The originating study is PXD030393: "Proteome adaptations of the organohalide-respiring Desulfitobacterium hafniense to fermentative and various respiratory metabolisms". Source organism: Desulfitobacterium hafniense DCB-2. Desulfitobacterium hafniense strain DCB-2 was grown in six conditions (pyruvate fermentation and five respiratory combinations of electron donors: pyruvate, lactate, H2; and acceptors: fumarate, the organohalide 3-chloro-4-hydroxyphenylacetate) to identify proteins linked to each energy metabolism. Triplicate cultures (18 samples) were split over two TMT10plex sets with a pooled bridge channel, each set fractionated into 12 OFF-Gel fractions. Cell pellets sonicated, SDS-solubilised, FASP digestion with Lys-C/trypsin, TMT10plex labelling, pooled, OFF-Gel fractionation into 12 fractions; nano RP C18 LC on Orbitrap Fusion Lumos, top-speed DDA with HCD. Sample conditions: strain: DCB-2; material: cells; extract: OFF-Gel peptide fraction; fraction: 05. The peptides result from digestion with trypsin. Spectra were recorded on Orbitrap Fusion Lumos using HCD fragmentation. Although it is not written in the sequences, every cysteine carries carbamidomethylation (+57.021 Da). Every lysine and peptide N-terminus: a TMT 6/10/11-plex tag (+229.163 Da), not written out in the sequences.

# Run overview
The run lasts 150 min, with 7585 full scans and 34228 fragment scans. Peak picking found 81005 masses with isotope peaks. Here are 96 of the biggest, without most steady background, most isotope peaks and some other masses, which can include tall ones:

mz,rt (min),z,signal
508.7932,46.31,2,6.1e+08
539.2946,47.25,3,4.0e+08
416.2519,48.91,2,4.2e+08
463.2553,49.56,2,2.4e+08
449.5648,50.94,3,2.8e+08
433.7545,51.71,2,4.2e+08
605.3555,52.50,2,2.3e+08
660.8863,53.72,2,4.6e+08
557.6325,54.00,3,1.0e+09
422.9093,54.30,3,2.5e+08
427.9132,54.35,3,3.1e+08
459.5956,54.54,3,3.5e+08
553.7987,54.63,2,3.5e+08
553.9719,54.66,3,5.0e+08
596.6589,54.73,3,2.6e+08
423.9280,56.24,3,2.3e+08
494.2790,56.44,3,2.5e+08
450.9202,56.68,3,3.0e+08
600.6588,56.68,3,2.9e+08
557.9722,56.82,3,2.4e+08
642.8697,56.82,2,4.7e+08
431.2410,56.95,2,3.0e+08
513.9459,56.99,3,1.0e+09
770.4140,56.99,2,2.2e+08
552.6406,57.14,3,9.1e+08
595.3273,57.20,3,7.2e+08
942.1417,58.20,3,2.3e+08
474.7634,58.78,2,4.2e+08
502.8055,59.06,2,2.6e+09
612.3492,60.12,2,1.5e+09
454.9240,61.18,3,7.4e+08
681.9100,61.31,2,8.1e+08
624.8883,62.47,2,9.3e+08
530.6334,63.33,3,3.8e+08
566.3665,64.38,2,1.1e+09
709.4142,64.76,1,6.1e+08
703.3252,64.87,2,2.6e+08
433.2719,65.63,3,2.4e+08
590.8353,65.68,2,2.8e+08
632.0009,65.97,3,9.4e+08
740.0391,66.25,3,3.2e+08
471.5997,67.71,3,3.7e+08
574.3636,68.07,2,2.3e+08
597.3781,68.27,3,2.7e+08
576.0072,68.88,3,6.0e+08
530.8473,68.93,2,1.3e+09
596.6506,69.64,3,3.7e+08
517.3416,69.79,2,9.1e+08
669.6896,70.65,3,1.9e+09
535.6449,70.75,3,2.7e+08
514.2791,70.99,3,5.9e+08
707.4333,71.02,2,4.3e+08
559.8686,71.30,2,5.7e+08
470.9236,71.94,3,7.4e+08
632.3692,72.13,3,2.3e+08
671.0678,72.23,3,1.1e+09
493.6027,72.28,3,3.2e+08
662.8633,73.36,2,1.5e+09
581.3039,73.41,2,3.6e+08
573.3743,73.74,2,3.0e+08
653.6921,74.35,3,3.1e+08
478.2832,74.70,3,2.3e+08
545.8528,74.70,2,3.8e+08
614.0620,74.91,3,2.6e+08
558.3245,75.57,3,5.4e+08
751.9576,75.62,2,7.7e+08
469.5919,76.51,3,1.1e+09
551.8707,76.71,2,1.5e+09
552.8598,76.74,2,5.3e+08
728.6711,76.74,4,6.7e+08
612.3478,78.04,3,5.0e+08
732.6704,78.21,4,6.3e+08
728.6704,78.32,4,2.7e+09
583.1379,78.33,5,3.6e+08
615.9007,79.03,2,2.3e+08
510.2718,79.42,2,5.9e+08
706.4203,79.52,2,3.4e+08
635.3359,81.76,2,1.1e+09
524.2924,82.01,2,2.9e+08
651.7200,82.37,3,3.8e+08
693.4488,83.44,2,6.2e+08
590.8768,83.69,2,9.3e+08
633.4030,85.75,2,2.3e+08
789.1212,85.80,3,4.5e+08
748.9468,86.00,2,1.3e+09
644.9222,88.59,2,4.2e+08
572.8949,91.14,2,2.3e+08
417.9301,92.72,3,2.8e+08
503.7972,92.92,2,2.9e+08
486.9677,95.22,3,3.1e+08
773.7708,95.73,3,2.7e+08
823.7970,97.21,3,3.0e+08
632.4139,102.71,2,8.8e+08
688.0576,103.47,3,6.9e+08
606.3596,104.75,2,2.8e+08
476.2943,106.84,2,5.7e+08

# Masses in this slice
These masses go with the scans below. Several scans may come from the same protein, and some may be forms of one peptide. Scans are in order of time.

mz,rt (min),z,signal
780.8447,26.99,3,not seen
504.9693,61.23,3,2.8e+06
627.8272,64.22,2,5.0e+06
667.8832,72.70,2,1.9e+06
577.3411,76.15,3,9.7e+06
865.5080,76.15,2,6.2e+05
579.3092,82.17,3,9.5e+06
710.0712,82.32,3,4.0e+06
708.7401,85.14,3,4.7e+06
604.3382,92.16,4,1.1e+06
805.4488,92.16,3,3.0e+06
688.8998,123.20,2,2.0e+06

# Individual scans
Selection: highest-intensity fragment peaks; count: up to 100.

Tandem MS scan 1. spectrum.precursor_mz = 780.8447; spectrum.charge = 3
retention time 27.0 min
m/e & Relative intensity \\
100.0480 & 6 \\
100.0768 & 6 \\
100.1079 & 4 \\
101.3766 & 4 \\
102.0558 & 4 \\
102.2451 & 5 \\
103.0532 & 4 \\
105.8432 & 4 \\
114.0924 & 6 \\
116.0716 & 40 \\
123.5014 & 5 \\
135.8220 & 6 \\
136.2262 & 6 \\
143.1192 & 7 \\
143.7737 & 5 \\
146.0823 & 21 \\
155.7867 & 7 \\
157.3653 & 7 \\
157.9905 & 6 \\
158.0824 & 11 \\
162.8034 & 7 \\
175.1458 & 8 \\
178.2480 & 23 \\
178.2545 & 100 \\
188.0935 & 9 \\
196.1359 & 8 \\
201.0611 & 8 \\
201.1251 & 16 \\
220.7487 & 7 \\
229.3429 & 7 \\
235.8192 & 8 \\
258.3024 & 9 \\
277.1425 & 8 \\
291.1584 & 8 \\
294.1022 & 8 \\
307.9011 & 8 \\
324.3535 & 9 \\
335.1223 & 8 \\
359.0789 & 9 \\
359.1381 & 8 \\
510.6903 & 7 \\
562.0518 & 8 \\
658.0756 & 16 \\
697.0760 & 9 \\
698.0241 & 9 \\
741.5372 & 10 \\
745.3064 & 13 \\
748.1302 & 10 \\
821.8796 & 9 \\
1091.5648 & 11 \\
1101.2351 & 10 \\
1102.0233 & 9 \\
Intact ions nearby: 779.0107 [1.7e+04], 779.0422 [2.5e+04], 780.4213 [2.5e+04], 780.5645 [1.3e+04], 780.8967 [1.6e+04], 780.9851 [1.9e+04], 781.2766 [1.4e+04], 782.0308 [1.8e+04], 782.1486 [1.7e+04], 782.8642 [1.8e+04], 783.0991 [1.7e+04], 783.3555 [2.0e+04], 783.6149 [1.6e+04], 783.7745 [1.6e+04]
Matched peaks: none
Suggested sequence: no confident match

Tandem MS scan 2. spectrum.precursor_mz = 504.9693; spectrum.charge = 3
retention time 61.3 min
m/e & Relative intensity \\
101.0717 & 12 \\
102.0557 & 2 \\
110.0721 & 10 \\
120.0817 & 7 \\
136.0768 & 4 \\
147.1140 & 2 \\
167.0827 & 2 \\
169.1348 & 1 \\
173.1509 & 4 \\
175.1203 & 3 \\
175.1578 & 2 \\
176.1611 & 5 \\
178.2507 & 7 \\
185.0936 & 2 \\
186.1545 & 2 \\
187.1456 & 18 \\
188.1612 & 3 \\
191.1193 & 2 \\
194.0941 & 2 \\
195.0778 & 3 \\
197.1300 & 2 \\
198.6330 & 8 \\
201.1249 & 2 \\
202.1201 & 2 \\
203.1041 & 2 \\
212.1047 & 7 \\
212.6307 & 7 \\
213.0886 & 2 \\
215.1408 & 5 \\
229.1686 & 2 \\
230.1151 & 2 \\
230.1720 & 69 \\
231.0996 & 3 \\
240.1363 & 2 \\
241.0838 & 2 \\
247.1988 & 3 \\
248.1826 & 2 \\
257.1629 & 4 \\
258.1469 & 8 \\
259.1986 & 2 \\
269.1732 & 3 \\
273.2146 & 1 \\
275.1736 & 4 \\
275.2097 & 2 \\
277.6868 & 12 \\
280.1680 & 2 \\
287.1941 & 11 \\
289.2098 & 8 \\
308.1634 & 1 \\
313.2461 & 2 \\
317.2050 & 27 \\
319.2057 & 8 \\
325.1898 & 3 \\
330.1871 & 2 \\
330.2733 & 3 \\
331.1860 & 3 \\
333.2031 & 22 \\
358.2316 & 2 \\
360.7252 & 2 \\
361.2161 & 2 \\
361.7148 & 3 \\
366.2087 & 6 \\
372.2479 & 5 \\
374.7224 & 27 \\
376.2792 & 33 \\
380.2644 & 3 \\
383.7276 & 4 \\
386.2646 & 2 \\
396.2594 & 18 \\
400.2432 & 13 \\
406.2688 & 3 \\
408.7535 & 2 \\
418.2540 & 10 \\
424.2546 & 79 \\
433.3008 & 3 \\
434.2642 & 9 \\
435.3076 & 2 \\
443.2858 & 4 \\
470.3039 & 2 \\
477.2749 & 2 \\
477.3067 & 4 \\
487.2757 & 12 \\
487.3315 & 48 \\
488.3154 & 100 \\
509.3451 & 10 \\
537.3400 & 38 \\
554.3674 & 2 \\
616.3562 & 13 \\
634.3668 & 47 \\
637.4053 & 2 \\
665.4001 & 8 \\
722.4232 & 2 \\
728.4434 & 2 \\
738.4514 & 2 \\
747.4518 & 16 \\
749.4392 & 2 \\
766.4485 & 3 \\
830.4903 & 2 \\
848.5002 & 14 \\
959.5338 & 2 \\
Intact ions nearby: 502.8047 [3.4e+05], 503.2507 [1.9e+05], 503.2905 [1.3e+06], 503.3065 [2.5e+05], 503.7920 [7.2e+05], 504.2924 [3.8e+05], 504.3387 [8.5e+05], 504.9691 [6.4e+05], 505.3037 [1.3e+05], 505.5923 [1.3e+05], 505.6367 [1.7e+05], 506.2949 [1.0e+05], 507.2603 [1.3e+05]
Matched peaks: 424.2546 is b2, 230.1720 is tag ion, 634.3668 is y3, 537.3400 is b3, 376.2792 is y1, 374.7224 is b5-H2O++, 333.2031 is b4++, 396.2594 is a2, 187.1456 is int. TI-CO, 747.4518 is y4, 848.5002 is y5, 616.3562 is y3-H2O, 101.0717 is imm(Q), 287.1941 is b1, 509.3451 is a3, 110.0721 is imm(H), 665.4001 is b4, 212.1047 is int. QT-H2O, 212.6307 is b2++, 215.1408 is int. TI, 383.7276 is b5++, 269.1732 is b3++, 766.4485 is b5, 637.4053 is a4, 738.4514 is a5, 259.1986 is a1, 830.4903 is y5-H2O, 102.0557 is imm(E), 202.1201 is int. QT-CO, 197.1300 is int. TI-H2O, 230.1151 is int. QT, 959.5338 is y6-NH3
Suggested sequence: GHLQTIEEK, probability 99%
Source protein: LexA repressor (lexA, B8FWD3)

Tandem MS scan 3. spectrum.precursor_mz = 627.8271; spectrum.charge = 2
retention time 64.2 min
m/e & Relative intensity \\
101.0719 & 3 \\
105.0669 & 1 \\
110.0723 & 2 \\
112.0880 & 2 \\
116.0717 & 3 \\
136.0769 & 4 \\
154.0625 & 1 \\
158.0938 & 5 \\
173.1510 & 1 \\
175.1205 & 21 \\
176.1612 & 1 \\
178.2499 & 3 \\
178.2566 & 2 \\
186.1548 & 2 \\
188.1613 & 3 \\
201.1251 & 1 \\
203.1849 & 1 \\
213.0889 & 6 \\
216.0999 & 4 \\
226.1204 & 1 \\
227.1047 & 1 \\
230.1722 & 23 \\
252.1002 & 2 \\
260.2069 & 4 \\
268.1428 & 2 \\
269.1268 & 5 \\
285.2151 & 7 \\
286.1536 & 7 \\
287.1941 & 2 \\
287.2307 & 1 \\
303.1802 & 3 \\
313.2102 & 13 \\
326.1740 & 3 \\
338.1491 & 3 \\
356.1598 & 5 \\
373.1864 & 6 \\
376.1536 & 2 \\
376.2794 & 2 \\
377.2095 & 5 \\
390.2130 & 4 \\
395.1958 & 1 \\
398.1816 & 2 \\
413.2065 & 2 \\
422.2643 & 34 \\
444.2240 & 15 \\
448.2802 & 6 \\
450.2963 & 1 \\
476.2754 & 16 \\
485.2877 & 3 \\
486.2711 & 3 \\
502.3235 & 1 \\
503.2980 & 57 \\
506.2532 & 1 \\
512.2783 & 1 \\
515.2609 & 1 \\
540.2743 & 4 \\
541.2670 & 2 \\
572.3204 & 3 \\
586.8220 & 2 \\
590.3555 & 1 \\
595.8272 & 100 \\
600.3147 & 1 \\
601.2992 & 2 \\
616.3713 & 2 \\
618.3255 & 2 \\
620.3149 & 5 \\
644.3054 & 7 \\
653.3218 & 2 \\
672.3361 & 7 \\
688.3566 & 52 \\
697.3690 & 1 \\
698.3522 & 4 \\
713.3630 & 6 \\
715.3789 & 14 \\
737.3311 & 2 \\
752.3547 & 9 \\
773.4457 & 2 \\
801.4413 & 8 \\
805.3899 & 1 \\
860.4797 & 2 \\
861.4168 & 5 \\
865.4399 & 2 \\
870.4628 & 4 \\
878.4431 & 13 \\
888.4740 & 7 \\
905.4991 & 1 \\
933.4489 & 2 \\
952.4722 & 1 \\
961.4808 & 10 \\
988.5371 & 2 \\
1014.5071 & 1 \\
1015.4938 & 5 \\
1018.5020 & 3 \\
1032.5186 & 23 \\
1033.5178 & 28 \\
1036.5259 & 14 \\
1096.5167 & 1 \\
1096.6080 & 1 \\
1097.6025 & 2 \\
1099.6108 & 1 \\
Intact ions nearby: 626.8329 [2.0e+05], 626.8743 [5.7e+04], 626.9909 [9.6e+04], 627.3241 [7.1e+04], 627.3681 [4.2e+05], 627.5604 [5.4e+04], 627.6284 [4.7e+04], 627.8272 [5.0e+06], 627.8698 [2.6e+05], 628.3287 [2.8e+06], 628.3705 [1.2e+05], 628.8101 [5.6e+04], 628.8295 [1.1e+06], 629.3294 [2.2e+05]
Matched peaks: 595.8272 is prec-CH4SO++, 503.2980 is y4, 688.3566 is b4-CH4SO, 230.1722 is tag ion, 175.1205 is y1, 476.2754 is b2-CH4SO, 715.3789 is y6, 878.4431 is y7, 752.3547 is b4, 801.4413 is b5-CH4SO, 888.4740 is b6-CH4SO, 286.1536 is y2-NH3, 373.1864 is y3-NH3, 861.4168 is y7-NH3, 377.2095 is b1, 158.0938 is y1-NH3, 136.0769 is imm(Y), 390.2130 is y3, 540.2743 is b2, 698.3522 is y6-NH3, 486.2711 is y4-NH3, 485.2877 is y4-H2O, 303.1802 is y2, 326.1740 is int. PDL, 101.0719 is imm(Q), 376.1536 is int. YPD, 601.2992 is y5-NH3, 618.3255 is y5, 112.0880 is imm(R-NH3), 865.4399 is b5, 413.2065 is int. PDLS, 541.2670 is int. PDLSQ, 600.3147 is y5-H2O, 512.2783 is a2, 697.3690 is y6-H2O, 952.4722 is b6
Suggested sequence: M[Oxidation]YPDLSQR, probability 99%
Source protein: LexA repressor (lexA, B8FWD3)

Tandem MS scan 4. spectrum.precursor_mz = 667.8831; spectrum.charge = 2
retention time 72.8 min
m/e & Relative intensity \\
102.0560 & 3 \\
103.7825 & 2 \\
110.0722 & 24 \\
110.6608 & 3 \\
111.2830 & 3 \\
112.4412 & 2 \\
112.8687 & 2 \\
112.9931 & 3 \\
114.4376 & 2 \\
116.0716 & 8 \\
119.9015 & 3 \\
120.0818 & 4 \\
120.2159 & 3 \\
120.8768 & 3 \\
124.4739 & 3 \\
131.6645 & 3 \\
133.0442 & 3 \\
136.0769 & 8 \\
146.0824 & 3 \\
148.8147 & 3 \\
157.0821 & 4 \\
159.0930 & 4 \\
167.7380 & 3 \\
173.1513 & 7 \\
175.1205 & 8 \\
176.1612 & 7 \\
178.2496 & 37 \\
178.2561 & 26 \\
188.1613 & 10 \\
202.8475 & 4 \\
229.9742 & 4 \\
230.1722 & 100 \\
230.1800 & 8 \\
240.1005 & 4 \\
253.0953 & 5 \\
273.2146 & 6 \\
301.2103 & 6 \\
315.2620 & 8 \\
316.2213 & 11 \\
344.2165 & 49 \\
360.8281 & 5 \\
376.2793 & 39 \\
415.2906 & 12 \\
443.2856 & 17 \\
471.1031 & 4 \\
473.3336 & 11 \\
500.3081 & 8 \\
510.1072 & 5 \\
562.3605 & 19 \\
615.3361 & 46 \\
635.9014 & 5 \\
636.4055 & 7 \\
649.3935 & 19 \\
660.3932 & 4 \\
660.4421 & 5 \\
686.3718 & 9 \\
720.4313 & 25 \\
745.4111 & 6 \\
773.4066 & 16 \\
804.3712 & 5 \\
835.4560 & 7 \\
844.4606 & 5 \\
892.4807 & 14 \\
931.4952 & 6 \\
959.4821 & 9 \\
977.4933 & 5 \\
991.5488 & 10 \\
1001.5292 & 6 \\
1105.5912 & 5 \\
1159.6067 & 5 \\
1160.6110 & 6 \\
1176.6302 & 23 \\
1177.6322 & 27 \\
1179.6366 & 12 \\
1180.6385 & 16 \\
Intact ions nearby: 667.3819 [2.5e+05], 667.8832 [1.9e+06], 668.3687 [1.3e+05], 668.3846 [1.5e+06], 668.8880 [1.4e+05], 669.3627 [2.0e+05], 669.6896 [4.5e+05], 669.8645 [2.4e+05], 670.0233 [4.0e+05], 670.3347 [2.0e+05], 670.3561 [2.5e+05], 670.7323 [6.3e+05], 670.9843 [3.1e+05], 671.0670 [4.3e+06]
Matched peaks: 230.1722 is tag ion, 344.2165 is b1, 615.3361 is b4, 376.2793 is y1, 720.4313 is y4, 649.3935 is y3, 562.3605 is y2, 443.2856 is b2, 773.4066 is b6, 892.4807 is y6, 415.2906 is a2, 316.2213 is a1, 991.5488 is y7, 959.4821 is b7, 686.3718 is b5, 500.3081 is b3, 835.4560 is y5, 745.4111 is a6, 931.4952 is a7, 159.0930 is imm(W)
Suggested sequence: NVGDASWK, probability 99%
Source protein: Cupin 2 conserved barrel domain protein (Dhaf_1181, B8G124)

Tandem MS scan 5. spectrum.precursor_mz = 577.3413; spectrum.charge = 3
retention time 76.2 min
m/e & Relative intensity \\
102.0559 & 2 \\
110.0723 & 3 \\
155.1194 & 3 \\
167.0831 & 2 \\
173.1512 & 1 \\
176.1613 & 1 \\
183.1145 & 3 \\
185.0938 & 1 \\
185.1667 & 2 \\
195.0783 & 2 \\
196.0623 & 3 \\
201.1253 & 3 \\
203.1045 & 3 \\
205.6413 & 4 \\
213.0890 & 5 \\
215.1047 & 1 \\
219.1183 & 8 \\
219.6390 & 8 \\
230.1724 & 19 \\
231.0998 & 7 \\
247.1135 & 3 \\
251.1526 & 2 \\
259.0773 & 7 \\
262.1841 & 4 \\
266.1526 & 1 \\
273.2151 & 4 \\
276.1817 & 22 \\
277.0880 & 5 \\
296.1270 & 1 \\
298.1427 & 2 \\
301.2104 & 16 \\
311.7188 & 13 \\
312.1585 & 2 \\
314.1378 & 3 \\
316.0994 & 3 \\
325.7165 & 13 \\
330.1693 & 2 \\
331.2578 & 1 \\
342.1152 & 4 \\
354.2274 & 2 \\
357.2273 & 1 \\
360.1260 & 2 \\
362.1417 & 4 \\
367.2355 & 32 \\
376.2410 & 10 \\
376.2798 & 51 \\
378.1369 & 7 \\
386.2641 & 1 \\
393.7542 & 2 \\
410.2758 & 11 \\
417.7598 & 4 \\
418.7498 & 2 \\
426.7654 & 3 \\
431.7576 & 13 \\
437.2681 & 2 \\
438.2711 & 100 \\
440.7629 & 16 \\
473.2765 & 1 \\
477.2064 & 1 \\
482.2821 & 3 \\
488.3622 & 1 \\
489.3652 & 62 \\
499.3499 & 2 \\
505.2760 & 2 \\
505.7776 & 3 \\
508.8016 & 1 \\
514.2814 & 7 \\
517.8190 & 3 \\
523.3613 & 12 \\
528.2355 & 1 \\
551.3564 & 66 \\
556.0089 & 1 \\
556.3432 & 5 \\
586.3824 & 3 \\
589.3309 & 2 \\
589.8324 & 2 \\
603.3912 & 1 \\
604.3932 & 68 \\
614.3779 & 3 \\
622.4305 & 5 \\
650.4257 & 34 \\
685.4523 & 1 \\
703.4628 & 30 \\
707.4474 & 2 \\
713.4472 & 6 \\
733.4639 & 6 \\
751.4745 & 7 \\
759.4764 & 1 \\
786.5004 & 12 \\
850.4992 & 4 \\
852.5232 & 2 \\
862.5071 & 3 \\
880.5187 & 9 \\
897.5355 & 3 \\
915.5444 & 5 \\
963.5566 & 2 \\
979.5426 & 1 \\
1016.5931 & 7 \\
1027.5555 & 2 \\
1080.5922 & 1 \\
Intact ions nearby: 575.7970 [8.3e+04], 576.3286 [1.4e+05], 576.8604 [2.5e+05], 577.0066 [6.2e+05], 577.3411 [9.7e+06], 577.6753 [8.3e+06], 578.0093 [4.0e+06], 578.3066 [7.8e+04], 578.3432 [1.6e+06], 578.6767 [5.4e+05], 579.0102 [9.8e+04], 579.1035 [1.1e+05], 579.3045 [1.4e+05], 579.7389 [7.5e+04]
Matched peaks: 438.2711 is b2, 604.3932 is y3, 551.3564 is b3, 489.3652 is y2, 376.2798 is y1, 650.4257 is b4, 367.2355 is b5-H2O++, 703.4628 is y4, 276.1817 is b3++, 230.1724 is tag ion, 301.2104 is b1, 440.7629 is b6++, 431.7576 is b6-H2O++, 325.7165 is b4++, 786.5004 is y5-CH4SO, 523.3613 is a3, 410.2758 is a2, 376.2410 is b5++, 880.5187 is b6, 219.6390 is b2++, 219.1183 is int. M[Oxidation]V-CO, 751.4745 is b5, 1016.5931 is y7-CH4SO, 378.1369 is int. TEM[Oxidation], 231.0998 is int. TE, 259.0773 is int. EM[Oxidation]-H2O, 514.2814 is b7++, 733.4639 is b5-H2O, 277.0880 is int. EM[Oxidation], 622.4305 is a4, 915.5444 is y6-CH4SO, 213.0890 is int. TE-H2O, 273.2151 is a1, 850.4992 is y5, 362.1417 is int. M[Oxidation]VD, 201.1253 is int. VT, 247.1135 is int. M[Oxidation]V, 203.1045 is int. TE-CO, 110.0723 is imm(H), 505.7776 is b7-H2O++ 13C, 586.3824 is y3-H2O, 862.5071 is b6-H2O, 183.1145 is int. VT-H2O, 505.2760 is b7-H2O++, 360.1260 is int. TEM[Oxidation]-H2O, 963.5566 is b7-CH4SO, 852.5232 is a6, 251.1526 is int. HL, 330.1693 is int. VTE, 312.1585 is int. VTE-H2O, 102.0559 is imm(E), 1027.5555 is b7, 556.0089 is prec-CH4SO+++, 979.5426 is y6, 1080.5922 is y7, 215.1047 is int. VD, 685.4523 is y4-H2O, 477.2064 is int. VTEM[Oxidation]
Suggested sequence: AHLVTEM[Oxidation]VDIK, probability 99%
Source protein: Cob(I)alamin adenosyltransferase (Dhaf_3008, B8FYV8)

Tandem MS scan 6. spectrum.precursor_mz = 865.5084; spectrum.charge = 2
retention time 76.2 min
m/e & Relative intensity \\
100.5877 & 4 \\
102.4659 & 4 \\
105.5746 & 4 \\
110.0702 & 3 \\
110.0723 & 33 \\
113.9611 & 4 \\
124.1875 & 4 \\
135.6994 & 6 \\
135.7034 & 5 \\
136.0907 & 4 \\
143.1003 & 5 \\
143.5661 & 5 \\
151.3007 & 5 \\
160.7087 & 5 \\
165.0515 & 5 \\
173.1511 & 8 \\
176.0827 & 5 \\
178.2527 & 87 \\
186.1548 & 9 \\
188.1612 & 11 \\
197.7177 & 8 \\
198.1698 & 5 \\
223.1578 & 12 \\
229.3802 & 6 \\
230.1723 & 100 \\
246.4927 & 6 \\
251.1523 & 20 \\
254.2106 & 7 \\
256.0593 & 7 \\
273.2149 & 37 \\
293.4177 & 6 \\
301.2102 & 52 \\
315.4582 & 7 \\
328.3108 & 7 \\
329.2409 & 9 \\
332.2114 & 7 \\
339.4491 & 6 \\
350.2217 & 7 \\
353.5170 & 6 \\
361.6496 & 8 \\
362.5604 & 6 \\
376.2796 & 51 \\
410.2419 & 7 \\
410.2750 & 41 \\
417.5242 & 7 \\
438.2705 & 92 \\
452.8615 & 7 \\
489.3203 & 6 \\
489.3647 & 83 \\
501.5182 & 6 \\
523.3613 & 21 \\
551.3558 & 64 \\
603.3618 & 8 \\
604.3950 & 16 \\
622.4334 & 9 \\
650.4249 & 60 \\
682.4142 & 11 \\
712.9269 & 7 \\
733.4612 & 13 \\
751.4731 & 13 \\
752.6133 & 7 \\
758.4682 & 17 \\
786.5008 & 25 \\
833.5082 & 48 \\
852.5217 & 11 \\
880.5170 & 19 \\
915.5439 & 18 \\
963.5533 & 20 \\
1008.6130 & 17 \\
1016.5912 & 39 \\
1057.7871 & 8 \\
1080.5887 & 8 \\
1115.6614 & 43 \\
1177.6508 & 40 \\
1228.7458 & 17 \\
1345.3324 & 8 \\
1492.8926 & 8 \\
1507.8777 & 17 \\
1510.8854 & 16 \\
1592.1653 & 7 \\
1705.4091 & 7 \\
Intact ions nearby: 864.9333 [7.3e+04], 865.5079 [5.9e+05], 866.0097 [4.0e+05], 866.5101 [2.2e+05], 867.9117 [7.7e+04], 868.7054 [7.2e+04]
Same neutral mass as scan 5, at another charge and at about the same time. Shared peaks include scan 5's b3, b4, b5, b6, y1, y2, y3 and y7.
Matched peaks: 230.1723 is tag ion, 438.2705 is b2, 489.3647 is y2, 551.3558 is b3, 650.4249 is b4, 301.2102 is b1, 376.2796 is y1, 833.5082 is prec-CH4SO++, 1115.6614 is y8-CH4SO, 410.2750 is a2, 1177.6508 is b9-CH4SO, 1016.5912 is y7-CH4SO, 273.2149 is a1, 110.0723 is imm(H), 786.5008 is y5-CH4SO, 523.3613 is a3, 251.1523 is int. HL, 963.5533 is b7-CH4SO, 880.5170 is b6, 915.5439 is y6-CH4SO, 1228.7458 is y9-CH4SO, 604.3950 is y3, 751.4731 is b5, 733.4612 is b5-H2O, 223.1578 is int. HL-CO, 852.5217 is a6, 622.4334 is a4, 1080.5887 is y7, 350.2217 is int. HLV
Suggested sequence: AHLVTEM[Oxidation]VDIK, probability 99%
Source protein: Cob(I)alamin adenosyltransferase (Dhaf_3008, B8FYV8)

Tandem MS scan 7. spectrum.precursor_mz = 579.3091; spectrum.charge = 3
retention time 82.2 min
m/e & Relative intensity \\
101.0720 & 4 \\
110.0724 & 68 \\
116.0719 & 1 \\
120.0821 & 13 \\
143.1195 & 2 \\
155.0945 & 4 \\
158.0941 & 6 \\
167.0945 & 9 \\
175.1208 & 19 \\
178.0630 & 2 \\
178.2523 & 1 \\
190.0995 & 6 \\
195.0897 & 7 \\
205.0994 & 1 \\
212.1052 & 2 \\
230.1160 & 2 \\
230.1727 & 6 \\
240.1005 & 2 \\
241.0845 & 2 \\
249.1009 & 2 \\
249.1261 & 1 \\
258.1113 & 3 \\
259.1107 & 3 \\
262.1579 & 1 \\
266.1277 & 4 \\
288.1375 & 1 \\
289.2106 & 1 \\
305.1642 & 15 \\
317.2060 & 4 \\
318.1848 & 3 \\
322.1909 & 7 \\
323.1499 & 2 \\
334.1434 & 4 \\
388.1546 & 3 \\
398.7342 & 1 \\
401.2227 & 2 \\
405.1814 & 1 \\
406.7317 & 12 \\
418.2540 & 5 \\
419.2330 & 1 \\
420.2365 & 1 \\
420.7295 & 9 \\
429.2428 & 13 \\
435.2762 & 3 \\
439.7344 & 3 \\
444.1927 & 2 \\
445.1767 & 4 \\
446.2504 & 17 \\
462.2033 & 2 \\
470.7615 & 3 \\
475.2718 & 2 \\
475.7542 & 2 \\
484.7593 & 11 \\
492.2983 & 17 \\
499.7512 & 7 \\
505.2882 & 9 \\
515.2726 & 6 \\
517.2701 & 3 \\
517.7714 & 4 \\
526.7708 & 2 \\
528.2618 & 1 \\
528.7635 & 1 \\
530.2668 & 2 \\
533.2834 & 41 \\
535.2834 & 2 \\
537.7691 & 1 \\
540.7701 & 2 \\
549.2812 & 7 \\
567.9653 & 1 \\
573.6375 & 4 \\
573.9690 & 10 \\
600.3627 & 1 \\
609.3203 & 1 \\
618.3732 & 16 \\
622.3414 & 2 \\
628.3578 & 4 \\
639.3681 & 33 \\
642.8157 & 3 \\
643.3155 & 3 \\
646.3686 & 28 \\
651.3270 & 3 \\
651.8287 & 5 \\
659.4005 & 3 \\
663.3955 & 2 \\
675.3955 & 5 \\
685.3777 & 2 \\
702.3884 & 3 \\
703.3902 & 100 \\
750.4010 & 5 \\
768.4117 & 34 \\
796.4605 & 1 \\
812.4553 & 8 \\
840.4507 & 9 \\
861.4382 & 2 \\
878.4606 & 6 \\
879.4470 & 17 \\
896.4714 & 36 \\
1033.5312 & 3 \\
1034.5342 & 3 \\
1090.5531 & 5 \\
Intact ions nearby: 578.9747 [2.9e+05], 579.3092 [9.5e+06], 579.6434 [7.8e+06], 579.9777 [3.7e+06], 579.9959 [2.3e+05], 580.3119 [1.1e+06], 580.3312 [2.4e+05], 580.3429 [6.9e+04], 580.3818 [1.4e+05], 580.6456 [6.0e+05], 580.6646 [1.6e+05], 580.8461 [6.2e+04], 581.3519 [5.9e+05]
Matched peaks: 703.3902 is b5, 110.0724 is imm(H), 533.2834 is b3, 896.4714 is y7, 768.4117 is y6, 639.3681 is y5, 646.3686 is b4, 175.1208 is y1, 879.4470 is y7-NH3, 446.2504 is b2, 492.2983 is y4, 618.3732 is a4, 305.1642 is y2-NH3, 120.0821 is imm(F), 484.7593 is b7++, 420.7295 is b6++, 167.0945 is int. GH-CO, 840.4507 is b6, 505.2882 is a3, 812.4553 is a6, 549.2812 is b8++, 195.0897 is int. GH, 322.1909 is y2, 230.1727 is tag ion, 878.4606 is y7-H2O, 515.2726 is b3-H2O, 158.0941 is y1-NH3, 750.4010 is y6-H2O, 675.3955 is a5, 418.2540 is a2, 1090.5531 is y9, 317.2060 is b1, 266.1277 is int. HQ, 101.0720 is imm(Q), 334.1434 is int. EFG, 628.3578 is b4-H2O, 517.7714 is y8++ 13C, 573.6375 is prec-NH3+++, 517.2701 is y8++, 643.3155 is b10-NH3++ 13C, 258.1113 is int. QE, 439.7344 is y7-H2O++, 1034.5342 is y8 13C, 651.3270 is b10++, 318.1848 is int. FGI, 1033.5312 is y8, 435.2762 is y3, 642.8157 is b10-NH3++, 622.3414 is y5-NH3, 685.3777 is b5-H2O, 323.1499 is int. GHQ, 475.2718 is y4-NH3, 230.1160 is int. QE-CO, 462.2033 is int. QEFG, 240.1005 is int. QE-H2O, 475.7542 is b7-H2O++, 540.7701 is b8-NH3++, 289.2106 is a1, 205.0994 is int. FG, 405.1814 is int. QEF
Suggested sequence: SESLGHQEFGIFR, probability 99%
Source protein: Altronate dehydratase (Dhaf_3275, B8G2E3)

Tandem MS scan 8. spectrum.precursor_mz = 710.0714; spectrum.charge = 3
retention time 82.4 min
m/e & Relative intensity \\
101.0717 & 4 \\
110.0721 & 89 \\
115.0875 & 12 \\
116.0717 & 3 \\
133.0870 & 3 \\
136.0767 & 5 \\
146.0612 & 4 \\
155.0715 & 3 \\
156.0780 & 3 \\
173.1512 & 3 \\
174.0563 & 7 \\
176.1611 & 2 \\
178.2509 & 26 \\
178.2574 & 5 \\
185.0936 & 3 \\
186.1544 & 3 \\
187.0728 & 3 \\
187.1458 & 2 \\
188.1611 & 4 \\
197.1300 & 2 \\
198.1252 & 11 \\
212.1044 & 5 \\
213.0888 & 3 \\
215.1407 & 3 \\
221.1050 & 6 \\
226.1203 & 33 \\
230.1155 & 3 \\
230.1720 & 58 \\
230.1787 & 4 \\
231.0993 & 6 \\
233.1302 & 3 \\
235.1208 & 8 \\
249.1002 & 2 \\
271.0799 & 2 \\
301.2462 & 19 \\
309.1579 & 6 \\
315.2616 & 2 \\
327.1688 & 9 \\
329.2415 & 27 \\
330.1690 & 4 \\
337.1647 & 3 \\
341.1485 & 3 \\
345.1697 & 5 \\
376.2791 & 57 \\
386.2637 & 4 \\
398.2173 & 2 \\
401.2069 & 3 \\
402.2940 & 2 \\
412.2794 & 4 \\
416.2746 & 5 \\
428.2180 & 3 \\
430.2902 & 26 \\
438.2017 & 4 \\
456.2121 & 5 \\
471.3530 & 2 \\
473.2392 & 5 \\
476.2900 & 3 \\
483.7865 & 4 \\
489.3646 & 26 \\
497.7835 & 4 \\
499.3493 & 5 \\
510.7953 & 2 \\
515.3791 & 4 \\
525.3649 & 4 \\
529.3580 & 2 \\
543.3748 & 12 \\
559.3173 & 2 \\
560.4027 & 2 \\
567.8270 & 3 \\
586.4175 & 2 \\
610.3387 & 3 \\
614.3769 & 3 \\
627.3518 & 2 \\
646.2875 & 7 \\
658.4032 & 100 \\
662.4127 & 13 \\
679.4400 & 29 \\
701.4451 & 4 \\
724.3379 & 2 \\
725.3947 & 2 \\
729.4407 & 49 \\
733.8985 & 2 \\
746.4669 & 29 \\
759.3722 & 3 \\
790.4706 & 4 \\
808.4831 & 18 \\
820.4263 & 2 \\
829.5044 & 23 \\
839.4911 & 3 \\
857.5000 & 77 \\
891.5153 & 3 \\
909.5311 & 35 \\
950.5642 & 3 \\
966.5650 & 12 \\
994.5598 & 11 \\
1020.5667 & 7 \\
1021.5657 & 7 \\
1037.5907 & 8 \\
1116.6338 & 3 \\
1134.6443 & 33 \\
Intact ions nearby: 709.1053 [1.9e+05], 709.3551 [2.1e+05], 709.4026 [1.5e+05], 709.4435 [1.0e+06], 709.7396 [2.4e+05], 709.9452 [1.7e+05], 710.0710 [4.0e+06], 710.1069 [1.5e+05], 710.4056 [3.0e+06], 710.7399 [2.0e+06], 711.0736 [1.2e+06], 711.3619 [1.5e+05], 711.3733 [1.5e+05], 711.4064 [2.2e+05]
Matched peaks: 658.4032 is b4, 110.0721 is imm(H), 857.5000 is b6, 230.1720 is tag ion, 376.2791 is y1, 729.4407 is b5, 909.5311 is y5, 1134.6443 is y7, 226.1203 is int. PQ, 679.4400 is y3, 329.2415 is b1, 489.3646 is y2, 430.2902 is b2, 829.5044 is a6, 301.2462 is a1, 808.4831 is y4, 662.4127 is y3-NH3, 543.3748 is b3, 966.5650 is a7, 198.1252 is int. PQ-CO, 994.5598 is b7, 327.1688 is int. PQT, 1037.5907 is y6, 235.1208 is int. HP, 646.2875 is int. PQTEW[Trp->Kynurenin], 1021.5657 is y6-NH3 13C, 1020.5667 is y6-NH3, 309.1579 is int. PQT-H2O, 231.0993 is int. TE, 212.1044 is int. QT-H2O, 456.2121 is int. PQTE, 701.4451 is a5, 525.3649 is b3-H2O, 790.4706 is y4-H2O, 515.3791 is a3, 101.0717 is imm(Q), 412.2794 is b2-H2O, 330.1690 is int. TID, 497.7835 is b7++, 337.1647 is int. AQH, 230.1155 is int. QT, 567.8270 is y7++, 1116.6338 is y7-H2O, 187.0728 is int. DA, 213.0888 is int. TE-H2O, 759.3722 is int. PQTEW[Trp->Kynurenin]I, 401.2069 is int. TIDA, 610.3387 is b9++, 839.4911 is b6-H2O, 891.5153 is y5-H2O, 428.2180 is int. IDAQ, 215.1407 is int. TI, 197.1300 is int. TI-H2O, 820.4263 is b12++, 402.2940 is a2, 627.3518 is y8-H2O++, 471.3530 is y2-H2O, 187.1458 is int. TI-CO, 559.3173 is y7-NH3++
Suggested sequence: VTIDAQHPQTEW[Trp->Kynurenin]IK, probability 90%
Source protein: Threonylcarbamoyl-AMP synthase (Dhaf_4831, B8FZ74)

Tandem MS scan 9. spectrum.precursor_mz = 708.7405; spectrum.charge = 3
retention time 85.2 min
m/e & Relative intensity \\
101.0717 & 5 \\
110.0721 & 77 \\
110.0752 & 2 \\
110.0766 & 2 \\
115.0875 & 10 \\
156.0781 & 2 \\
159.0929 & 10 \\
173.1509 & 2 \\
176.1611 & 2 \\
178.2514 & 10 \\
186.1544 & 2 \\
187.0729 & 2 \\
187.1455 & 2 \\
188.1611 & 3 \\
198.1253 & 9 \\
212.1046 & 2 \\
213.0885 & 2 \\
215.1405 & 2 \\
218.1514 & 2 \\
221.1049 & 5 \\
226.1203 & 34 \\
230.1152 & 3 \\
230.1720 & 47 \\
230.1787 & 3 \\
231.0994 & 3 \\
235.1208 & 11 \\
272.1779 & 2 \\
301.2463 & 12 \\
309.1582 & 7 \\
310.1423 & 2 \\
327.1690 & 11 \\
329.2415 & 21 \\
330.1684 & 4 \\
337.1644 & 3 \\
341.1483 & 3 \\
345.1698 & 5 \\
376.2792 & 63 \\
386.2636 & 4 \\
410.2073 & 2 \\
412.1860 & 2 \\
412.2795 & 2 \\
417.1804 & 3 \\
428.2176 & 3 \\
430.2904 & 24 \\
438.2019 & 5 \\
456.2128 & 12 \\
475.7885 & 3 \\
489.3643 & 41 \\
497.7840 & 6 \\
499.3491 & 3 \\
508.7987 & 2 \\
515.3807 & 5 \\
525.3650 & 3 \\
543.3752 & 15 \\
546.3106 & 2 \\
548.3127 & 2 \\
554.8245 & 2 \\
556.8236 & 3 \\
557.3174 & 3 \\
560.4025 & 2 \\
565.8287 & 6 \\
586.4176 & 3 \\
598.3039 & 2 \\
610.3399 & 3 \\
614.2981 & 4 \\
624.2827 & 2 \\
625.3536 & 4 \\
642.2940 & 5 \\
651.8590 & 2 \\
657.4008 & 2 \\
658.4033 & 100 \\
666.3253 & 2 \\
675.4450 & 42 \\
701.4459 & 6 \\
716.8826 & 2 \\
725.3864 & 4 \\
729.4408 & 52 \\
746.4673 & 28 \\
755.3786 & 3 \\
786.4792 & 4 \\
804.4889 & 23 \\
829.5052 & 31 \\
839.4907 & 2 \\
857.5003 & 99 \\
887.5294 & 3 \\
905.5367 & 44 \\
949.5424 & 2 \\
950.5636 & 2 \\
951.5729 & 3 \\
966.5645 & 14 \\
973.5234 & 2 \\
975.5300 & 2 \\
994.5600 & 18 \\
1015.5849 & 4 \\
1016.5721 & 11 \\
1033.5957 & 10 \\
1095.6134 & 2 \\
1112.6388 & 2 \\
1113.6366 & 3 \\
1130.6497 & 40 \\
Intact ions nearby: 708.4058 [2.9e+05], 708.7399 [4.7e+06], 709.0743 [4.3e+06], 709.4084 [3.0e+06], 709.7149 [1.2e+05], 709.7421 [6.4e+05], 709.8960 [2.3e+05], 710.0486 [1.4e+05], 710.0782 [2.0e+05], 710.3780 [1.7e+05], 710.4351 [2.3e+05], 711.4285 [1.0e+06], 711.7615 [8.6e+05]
Against scan 8, the neutral mass is about 3.99 Da lighter. Shared peaks include that scan's b4, b5, b6, b7, b7++, b9++, y1 and y2. Moved by the same mass: that scan's y3 to 675.4450, y4 to 804.4889, y5 to 905.5367, y6 to 1033.5957, y7 to 1130.6497.
Matched peaks: 658.4033 is b4, 857.5003 is b6, 110.0721 is imm(H), 376.2792 is y1, 729.4408 is b5, 230.1720 is tag ion, 905.5367 is y5, 675.4450 is y3, 489.3643 is y2, 1130.6497 is y7, 226.1203 is int. PQ, 829.5052 is a6, 430.2904 is b2, 804.4889 is y4, 329.2415 is b1, 994.5600 is b7, 543.3752 is b3, 966.5645 is a7, 301.2463 is a1, 456.2128 is int. PQTE, 327.1690 is int. PQT, 1016.5721 is y6-NH3, 235.1208 is int. HP, 1033.5957 is y6, 159.0929 is imm(W), 198.1253 is int. PQ-CO, 309.1582 is int. PQT-H2O, 497.7840 is b7++, 565.8287 is y7++, 701.4459 is a5, 515.3807 is a3, 101.0717 is imm(Q), 642.2940 is int. PQTEW, 1015.5849 is y6-H2O, 725.3864 is b11++, 625.3536 is y8-H2O++, 330.1684 is int. TID, 786.4792 is y4-H2O, 755.3786 is int. PQTEWI, 525.3650 is b3-H2O, 417.1804 is int. TEW, 557.3174 is y7-NH3++, 230.1152 is int. QT, 610.3399 is b9++, 337.1644 is int. AQH, 887.5294 is y5-H2O, 231.0994 is int. TE, 556.8236 is y7-H2O++, 428.2176 is int. IDAQ, 651.8590 is b10-H2O++, 215.1405 is int. TI, 213.0885 is int. TE-H2O, 187.1455 is int. TI-CO, 212.1046 is int. QT-H2O, 839.4907 is b6-H2O, 1112.6388 is y7-H2O, 187.0729 is int. DA, 412.2795 is b2-H2O, 546.3106 is b8++
Suggested sequence: VTIDAQHPQTEWIK, probability 99%
Source protein: Threonylcarbamoyl-AMP synthase (Dhaf_4831, B8FZ74)

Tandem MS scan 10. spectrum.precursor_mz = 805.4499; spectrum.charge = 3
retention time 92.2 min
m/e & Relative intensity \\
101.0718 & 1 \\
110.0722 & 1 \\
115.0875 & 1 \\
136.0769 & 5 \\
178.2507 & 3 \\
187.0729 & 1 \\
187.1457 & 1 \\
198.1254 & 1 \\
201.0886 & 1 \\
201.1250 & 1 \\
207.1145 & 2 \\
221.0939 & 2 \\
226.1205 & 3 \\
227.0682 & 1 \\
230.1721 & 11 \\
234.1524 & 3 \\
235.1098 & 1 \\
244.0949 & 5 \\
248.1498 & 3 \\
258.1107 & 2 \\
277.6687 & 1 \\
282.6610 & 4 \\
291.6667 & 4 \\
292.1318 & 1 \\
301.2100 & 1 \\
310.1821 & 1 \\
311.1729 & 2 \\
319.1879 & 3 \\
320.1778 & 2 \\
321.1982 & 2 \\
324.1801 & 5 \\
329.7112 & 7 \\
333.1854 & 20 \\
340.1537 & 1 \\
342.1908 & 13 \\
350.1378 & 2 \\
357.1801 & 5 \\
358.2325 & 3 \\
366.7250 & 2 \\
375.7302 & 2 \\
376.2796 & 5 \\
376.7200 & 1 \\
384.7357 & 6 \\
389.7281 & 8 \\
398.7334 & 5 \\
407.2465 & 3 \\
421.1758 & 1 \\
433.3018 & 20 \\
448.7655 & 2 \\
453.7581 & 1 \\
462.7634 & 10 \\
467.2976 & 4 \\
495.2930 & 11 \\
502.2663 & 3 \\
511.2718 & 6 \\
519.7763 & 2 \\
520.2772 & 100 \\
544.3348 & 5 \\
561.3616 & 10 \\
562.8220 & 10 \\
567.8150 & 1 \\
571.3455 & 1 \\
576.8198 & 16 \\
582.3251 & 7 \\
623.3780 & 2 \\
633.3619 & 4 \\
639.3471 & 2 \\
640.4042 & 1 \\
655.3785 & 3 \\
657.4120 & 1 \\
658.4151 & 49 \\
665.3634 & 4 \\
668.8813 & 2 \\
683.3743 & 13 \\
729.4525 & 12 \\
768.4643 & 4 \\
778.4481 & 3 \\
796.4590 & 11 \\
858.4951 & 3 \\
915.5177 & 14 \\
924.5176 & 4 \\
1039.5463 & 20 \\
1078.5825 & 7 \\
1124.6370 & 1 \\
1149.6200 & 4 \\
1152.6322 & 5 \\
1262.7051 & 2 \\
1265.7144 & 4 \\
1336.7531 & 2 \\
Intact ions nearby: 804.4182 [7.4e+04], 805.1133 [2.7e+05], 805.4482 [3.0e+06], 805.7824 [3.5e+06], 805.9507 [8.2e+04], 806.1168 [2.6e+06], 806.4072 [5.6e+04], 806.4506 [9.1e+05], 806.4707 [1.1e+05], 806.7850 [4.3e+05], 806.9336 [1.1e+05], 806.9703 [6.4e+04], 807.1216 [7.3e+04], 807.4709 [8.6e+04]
Matched peaks: 520.2772 is b8++, 658.4151 is y4, 433.3018 is y2, 1039.5463 is b8, 333.1854 is b5-H2O++, 576.8198 is b9++, 915.5177 is y7, 342.1908 is b5++, 683.3743 is b5, 729.4525 is y5, 796.4590 is b6, 230.1721 is tag ion, 495.2930 is b3, 462.7634 is b7++, 561.3616 is y3, 389.7281 is b6-H2O++, 1078.5825 is y8, 329.7112 is y4++, 582.3251 is b4, 511.2718 is b8-H2O++, 1152.6322 is b9, 398.7334 is b6++, 357.1801 is int. IQD, 244.0949 is int. QD, 136.0769 is imm(Y), 376.2796 is y1, 544.3348 is y3-NH3, 1149.6200 is y9, 665.3634 is b5-H2O, 282.6610 is b4-H2O++, 467.2976 is a3, 633.3619 is b10++, 291.6667 is b4++, 768.4643 is a6, 1265.7144 is b10, 924.5176 is b7, 858.4951 is y6, 248.1498 is b3++, 226.1205 is int. PQ, 358.2325 is b2, 778.4481 is b6-H2O, 655.3785 is a5, 258.1107 is int. GEA, 321.1982 is y4-NH3++, 350.1378 is int. YGE, 221.0939 is int. YG, 207.1145 is int. AY-CO, 1336.7531 is b11, 668.8813 is b11++, 1262.7051 is y10, 301.2100 is b1, 187.0729 is int. GE, 640.4042 is y4-H2O, 110.0722 is imm(H), 1124.6370 is a9, 198.1254 is int. PQ-CO, 453.7581 is b7-H2O++, 421.1758 is int. AYGE, 567.8150 is b9-H2O++, 235.1098 is int. AY, 201.0886 is int. EA, 101.0718 is imm(Q), 292.1318 is int. AYG
Suggested sequence: AGHSTIQDILAYGEAPQGK, probability 99%
Source protein: Altronate dehydratase (Dhaf_3275, B8G2E3)

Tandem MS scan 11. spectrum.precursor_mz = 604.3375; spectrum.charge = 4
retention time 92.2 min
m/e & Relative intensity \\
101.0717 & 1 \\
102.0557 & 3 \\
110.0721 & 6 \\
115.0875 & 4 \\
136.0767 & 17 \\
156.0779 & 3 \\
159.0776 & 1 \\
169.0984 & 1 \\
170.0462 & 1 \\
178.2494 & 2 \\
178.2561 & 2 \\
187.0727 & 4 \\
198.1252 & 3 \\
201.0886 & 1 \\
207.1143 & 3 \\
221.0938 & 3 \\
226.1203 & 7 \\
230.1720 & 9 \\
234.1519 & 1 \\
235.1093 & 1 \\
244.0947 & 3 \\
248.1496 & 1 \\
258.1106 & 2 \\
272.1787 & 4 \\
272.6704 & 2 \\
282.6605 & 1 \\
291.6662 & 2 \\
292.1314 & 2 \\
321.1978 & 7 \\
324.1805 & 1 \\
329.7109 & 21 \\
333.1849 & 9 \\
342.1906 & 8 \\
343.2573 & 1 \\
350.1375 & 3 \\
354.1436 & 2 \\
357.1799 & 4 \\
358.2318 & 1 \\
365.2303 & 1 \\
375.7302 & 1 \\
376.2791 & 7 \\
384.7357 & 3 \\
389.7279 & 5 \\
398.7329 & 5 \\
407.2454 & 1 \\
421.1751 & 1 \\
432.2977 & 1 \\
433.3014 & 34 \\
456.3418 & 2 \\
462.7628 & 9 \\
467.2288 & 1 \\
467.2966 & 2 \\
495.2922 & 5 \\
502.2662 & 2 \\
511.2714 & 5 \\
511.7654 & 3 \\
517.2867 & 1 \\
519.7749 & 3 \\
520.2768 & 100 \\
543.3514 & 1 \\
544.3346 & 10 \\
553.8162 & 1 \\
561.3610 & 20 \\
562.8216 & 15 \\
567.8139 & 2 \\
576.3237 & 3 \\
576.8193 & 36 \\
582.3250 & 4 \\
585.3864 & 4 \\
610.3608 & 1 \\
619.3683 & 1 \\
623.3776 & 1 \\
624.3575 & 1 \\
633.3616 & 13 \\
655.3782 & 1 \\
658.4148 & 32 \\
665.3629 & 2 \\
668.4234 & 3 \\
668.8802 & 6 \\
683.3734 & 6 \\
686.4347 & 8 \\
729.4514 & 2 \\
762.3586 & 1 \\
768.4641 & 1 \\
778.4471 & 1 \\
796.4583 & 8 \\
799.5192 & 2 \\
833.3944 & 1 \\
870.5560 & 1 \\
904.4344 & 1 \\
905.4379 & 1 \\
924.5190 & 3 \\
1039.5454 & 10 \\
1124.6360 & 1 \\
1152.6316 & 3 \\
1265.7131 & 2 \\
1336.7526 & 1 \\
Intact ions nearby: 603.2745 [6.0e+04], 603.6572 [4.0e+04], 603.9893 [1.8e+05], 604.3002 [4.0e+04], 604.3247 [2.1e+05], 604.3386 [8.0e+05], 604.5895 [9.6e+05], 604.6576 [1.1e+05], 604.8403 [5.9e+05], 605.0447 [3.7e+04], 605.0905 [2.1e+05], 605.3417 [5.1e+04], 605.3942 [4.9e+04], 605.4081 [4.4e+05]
Same neutral mass as scan 10, in a different charge state and at about the same time. The peaks in common include that scan's b11, b11++, y1, y2, y3, y4, y4++ and y5.
Matched peaks: 520.2768 is b8++, 576.8193 is b9++, 433.3014 is y2, 658.4148 is y4, 329.7109 is y4++, 561.3610 is y3, 136.0767 is imm(Y), 633.3616 is b10++, 1039.5454 is b8, 544.3346 is y3-NH3, 462.7628 is b7++, 230.1720 is tag ion, 333.1849 is b5-H2O++, 342.1906 is b5++, 796.4583 is b6, 226.1203 is int. PQ, 376.2791 is y1, 321.1978 is y4-NH3++, 683.3734 is b5, 668.8802 is b11++, 110.0721 is imm(H), 511.2714 is b8-H2O++, 389.7279 is b6-H2O++, 398.7329 is b6++, 495.2922 is b3, 582.3250 is b4, 357.1799 is int. IQD, 187.0727 is int. GE, 102.0557 is imm(E), 511.7654 is b8-NH3++, 350.1375 is int. YGE, 198.1252 is int. PQ-CO, 1152.6316 is b9, 244.0947 is int. QD, 221.0938 is int. YG, 924.5190 is b7, 207.1143 is int. AY-CO, 272.6704 is y3-NH3++, 291.6662 is b4++, 258.1106 is int. GEA, 729.4514 is y5, 567.8139 is b9-H2O++, 292.1314 is int. AYG, 1265.7131 is b10, 665.3629 is b5-H2O, 467.2966 is a3, 543.3514 is y3-H2O, 248.1496 is b3++, 1336.7526 is b11, 358.2318 is b2, 101.0717 is imm(Q), 159.0776 is int. GE-CO, 169.0984 is int. AP, 1124.6360 is a9, 201.0886 is int. EA, 768.4641 is a6, 235.1093 is int. AY, 365.2303 is y5++, 778.4471 is b6-H2O, 282.6605 is b4-H2O++, 624.3575 is b10-H2O++, 655.3782 is a5, 421.1751 is int. AYGE
Suggested sequence: AGHSTIQDILAYGEAPQGK, probability 99%
Source protein: Altronate dehydratase (Dhaf_3275, B8G2E3)

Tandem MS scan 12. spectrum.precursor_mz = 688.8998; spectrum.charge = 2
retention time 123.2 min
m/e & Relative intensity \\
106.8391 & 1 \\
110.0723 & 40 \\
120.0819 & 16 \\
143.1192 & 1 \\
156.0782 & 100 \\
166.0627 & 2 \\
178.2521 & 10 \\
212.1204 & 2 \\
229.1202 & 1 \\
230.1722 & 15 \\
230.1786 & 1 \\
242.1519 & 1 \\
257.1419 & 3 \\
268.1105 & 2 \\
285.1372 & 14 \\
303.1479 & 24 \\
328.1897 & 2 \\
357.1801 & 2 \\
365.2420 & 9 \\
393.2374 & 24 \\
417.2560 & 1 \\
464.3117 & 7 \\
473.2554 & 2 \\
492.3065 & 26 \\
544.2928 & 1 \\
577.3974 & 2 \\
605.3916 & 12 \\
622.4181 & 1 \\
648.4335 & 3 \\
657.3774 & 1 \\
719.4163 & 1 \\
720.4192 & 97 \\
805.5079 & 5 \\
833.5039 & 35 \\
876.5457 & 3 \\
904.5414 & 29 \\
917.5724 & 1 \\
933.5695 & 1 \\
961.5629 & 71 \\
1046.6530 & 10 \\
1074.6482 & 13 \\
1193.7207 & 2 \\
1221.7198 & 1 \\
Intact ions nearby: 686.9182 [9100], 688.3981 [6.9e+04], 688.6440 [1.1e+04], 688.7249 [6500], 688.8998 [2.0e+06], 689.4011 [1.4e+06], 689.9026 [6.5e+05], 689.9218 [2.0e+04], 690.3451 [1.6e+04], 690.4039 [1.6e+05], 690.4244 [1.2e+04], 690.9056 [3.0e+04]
Matched peaks: 156.0782 is y1, 720.4192 is b4, 961.5629 is b7, 110.0723 is imm(H), 833.5039 is b5, 904.5414 is b6, 492.3065 is b2, 303.1479 is y2, 393.2374 is b1, 120.0819 is imm(F), 230.1722 is tag ion, 285.1372 is y2-H2O, 1074.6482 is b8, 605.3916 is b3, 1046.6530 is a8, 365.2420 is a1, 464.3117 is a2, 805.5079 is a5, 876.5457 is a6, 473.2554 is y4, 577.3974 is a3, 1193.7207 is a9, 357.1801 is int. DLAG, 328.1897 is int. VLD, 242.1519 is int. LAG, 657.3774 is y6, 933.5695 is a7, 1221.7198 is b9, 229.1202 is int. LD, 544.2928 is y5
Suggested sequence: YVLDLAGLFH, probability 99%
Source protein: Arginine--tRNA ligase (argS, B8FZ89)

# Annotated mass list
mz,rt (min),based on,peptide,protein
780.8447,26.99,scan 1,no label,-
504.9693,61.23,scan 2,GHLQTIEEK,lexA
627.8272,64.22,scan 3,M[Oxidation]YPDLSQR,lexA
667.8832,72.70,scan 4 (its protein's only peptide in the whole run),NVGDASWK,Cupin 2 conserved barrel domain protein (B8G124) (rests on one peptide)
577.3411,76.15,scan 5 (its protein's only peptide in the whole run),AHLVTEM[Oxidation]VDIK,Cob(I)alamin adenosyltransferase (B8FYV8) (rests on one peptide)
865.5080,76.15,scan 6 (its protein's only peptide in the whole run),AHLVTEM[Oxidation]VDIK,Cob(I)alamin adenosyltransferase (B8FYV8) (rests on one peptide)
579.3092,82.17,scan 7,SESLGHQEFGIFR,Altronate dehydratase (B8G2E3)
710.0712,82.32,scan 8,VTIDAQHPQTEW[Trp->Kynurenin]IK,Threonylcarbamoyl-AMP synthase (B8FZ74)
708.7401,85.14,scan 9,VTIDAQHPQTEWIK,Threonylcarbamoyl-AMP synthase (B8FZ74)
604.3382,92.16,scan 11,AGHSTIQDILAYGEAPQGK,Altronate dehydratase (B8G2E3)
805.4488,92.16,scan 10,AGHSTIQDILAYGEAPQGK,Altronate dehydratase (B8G2E3)
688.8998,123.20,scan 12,YVLDLAGLFH,argS

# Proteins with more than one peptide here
- Scans 2 and 3: 2 peptides of LexA repressor (lexA, B8FWD3). These scans cover residues 1-8 and 46-54 of its 204 residues.
- Scans 7, 10 and 11: 2 peptides of Altronate dehydratase (Dhaf_3275, B8G2E3). These scans cover residues 254-272 and 368-380 of its 385 residues.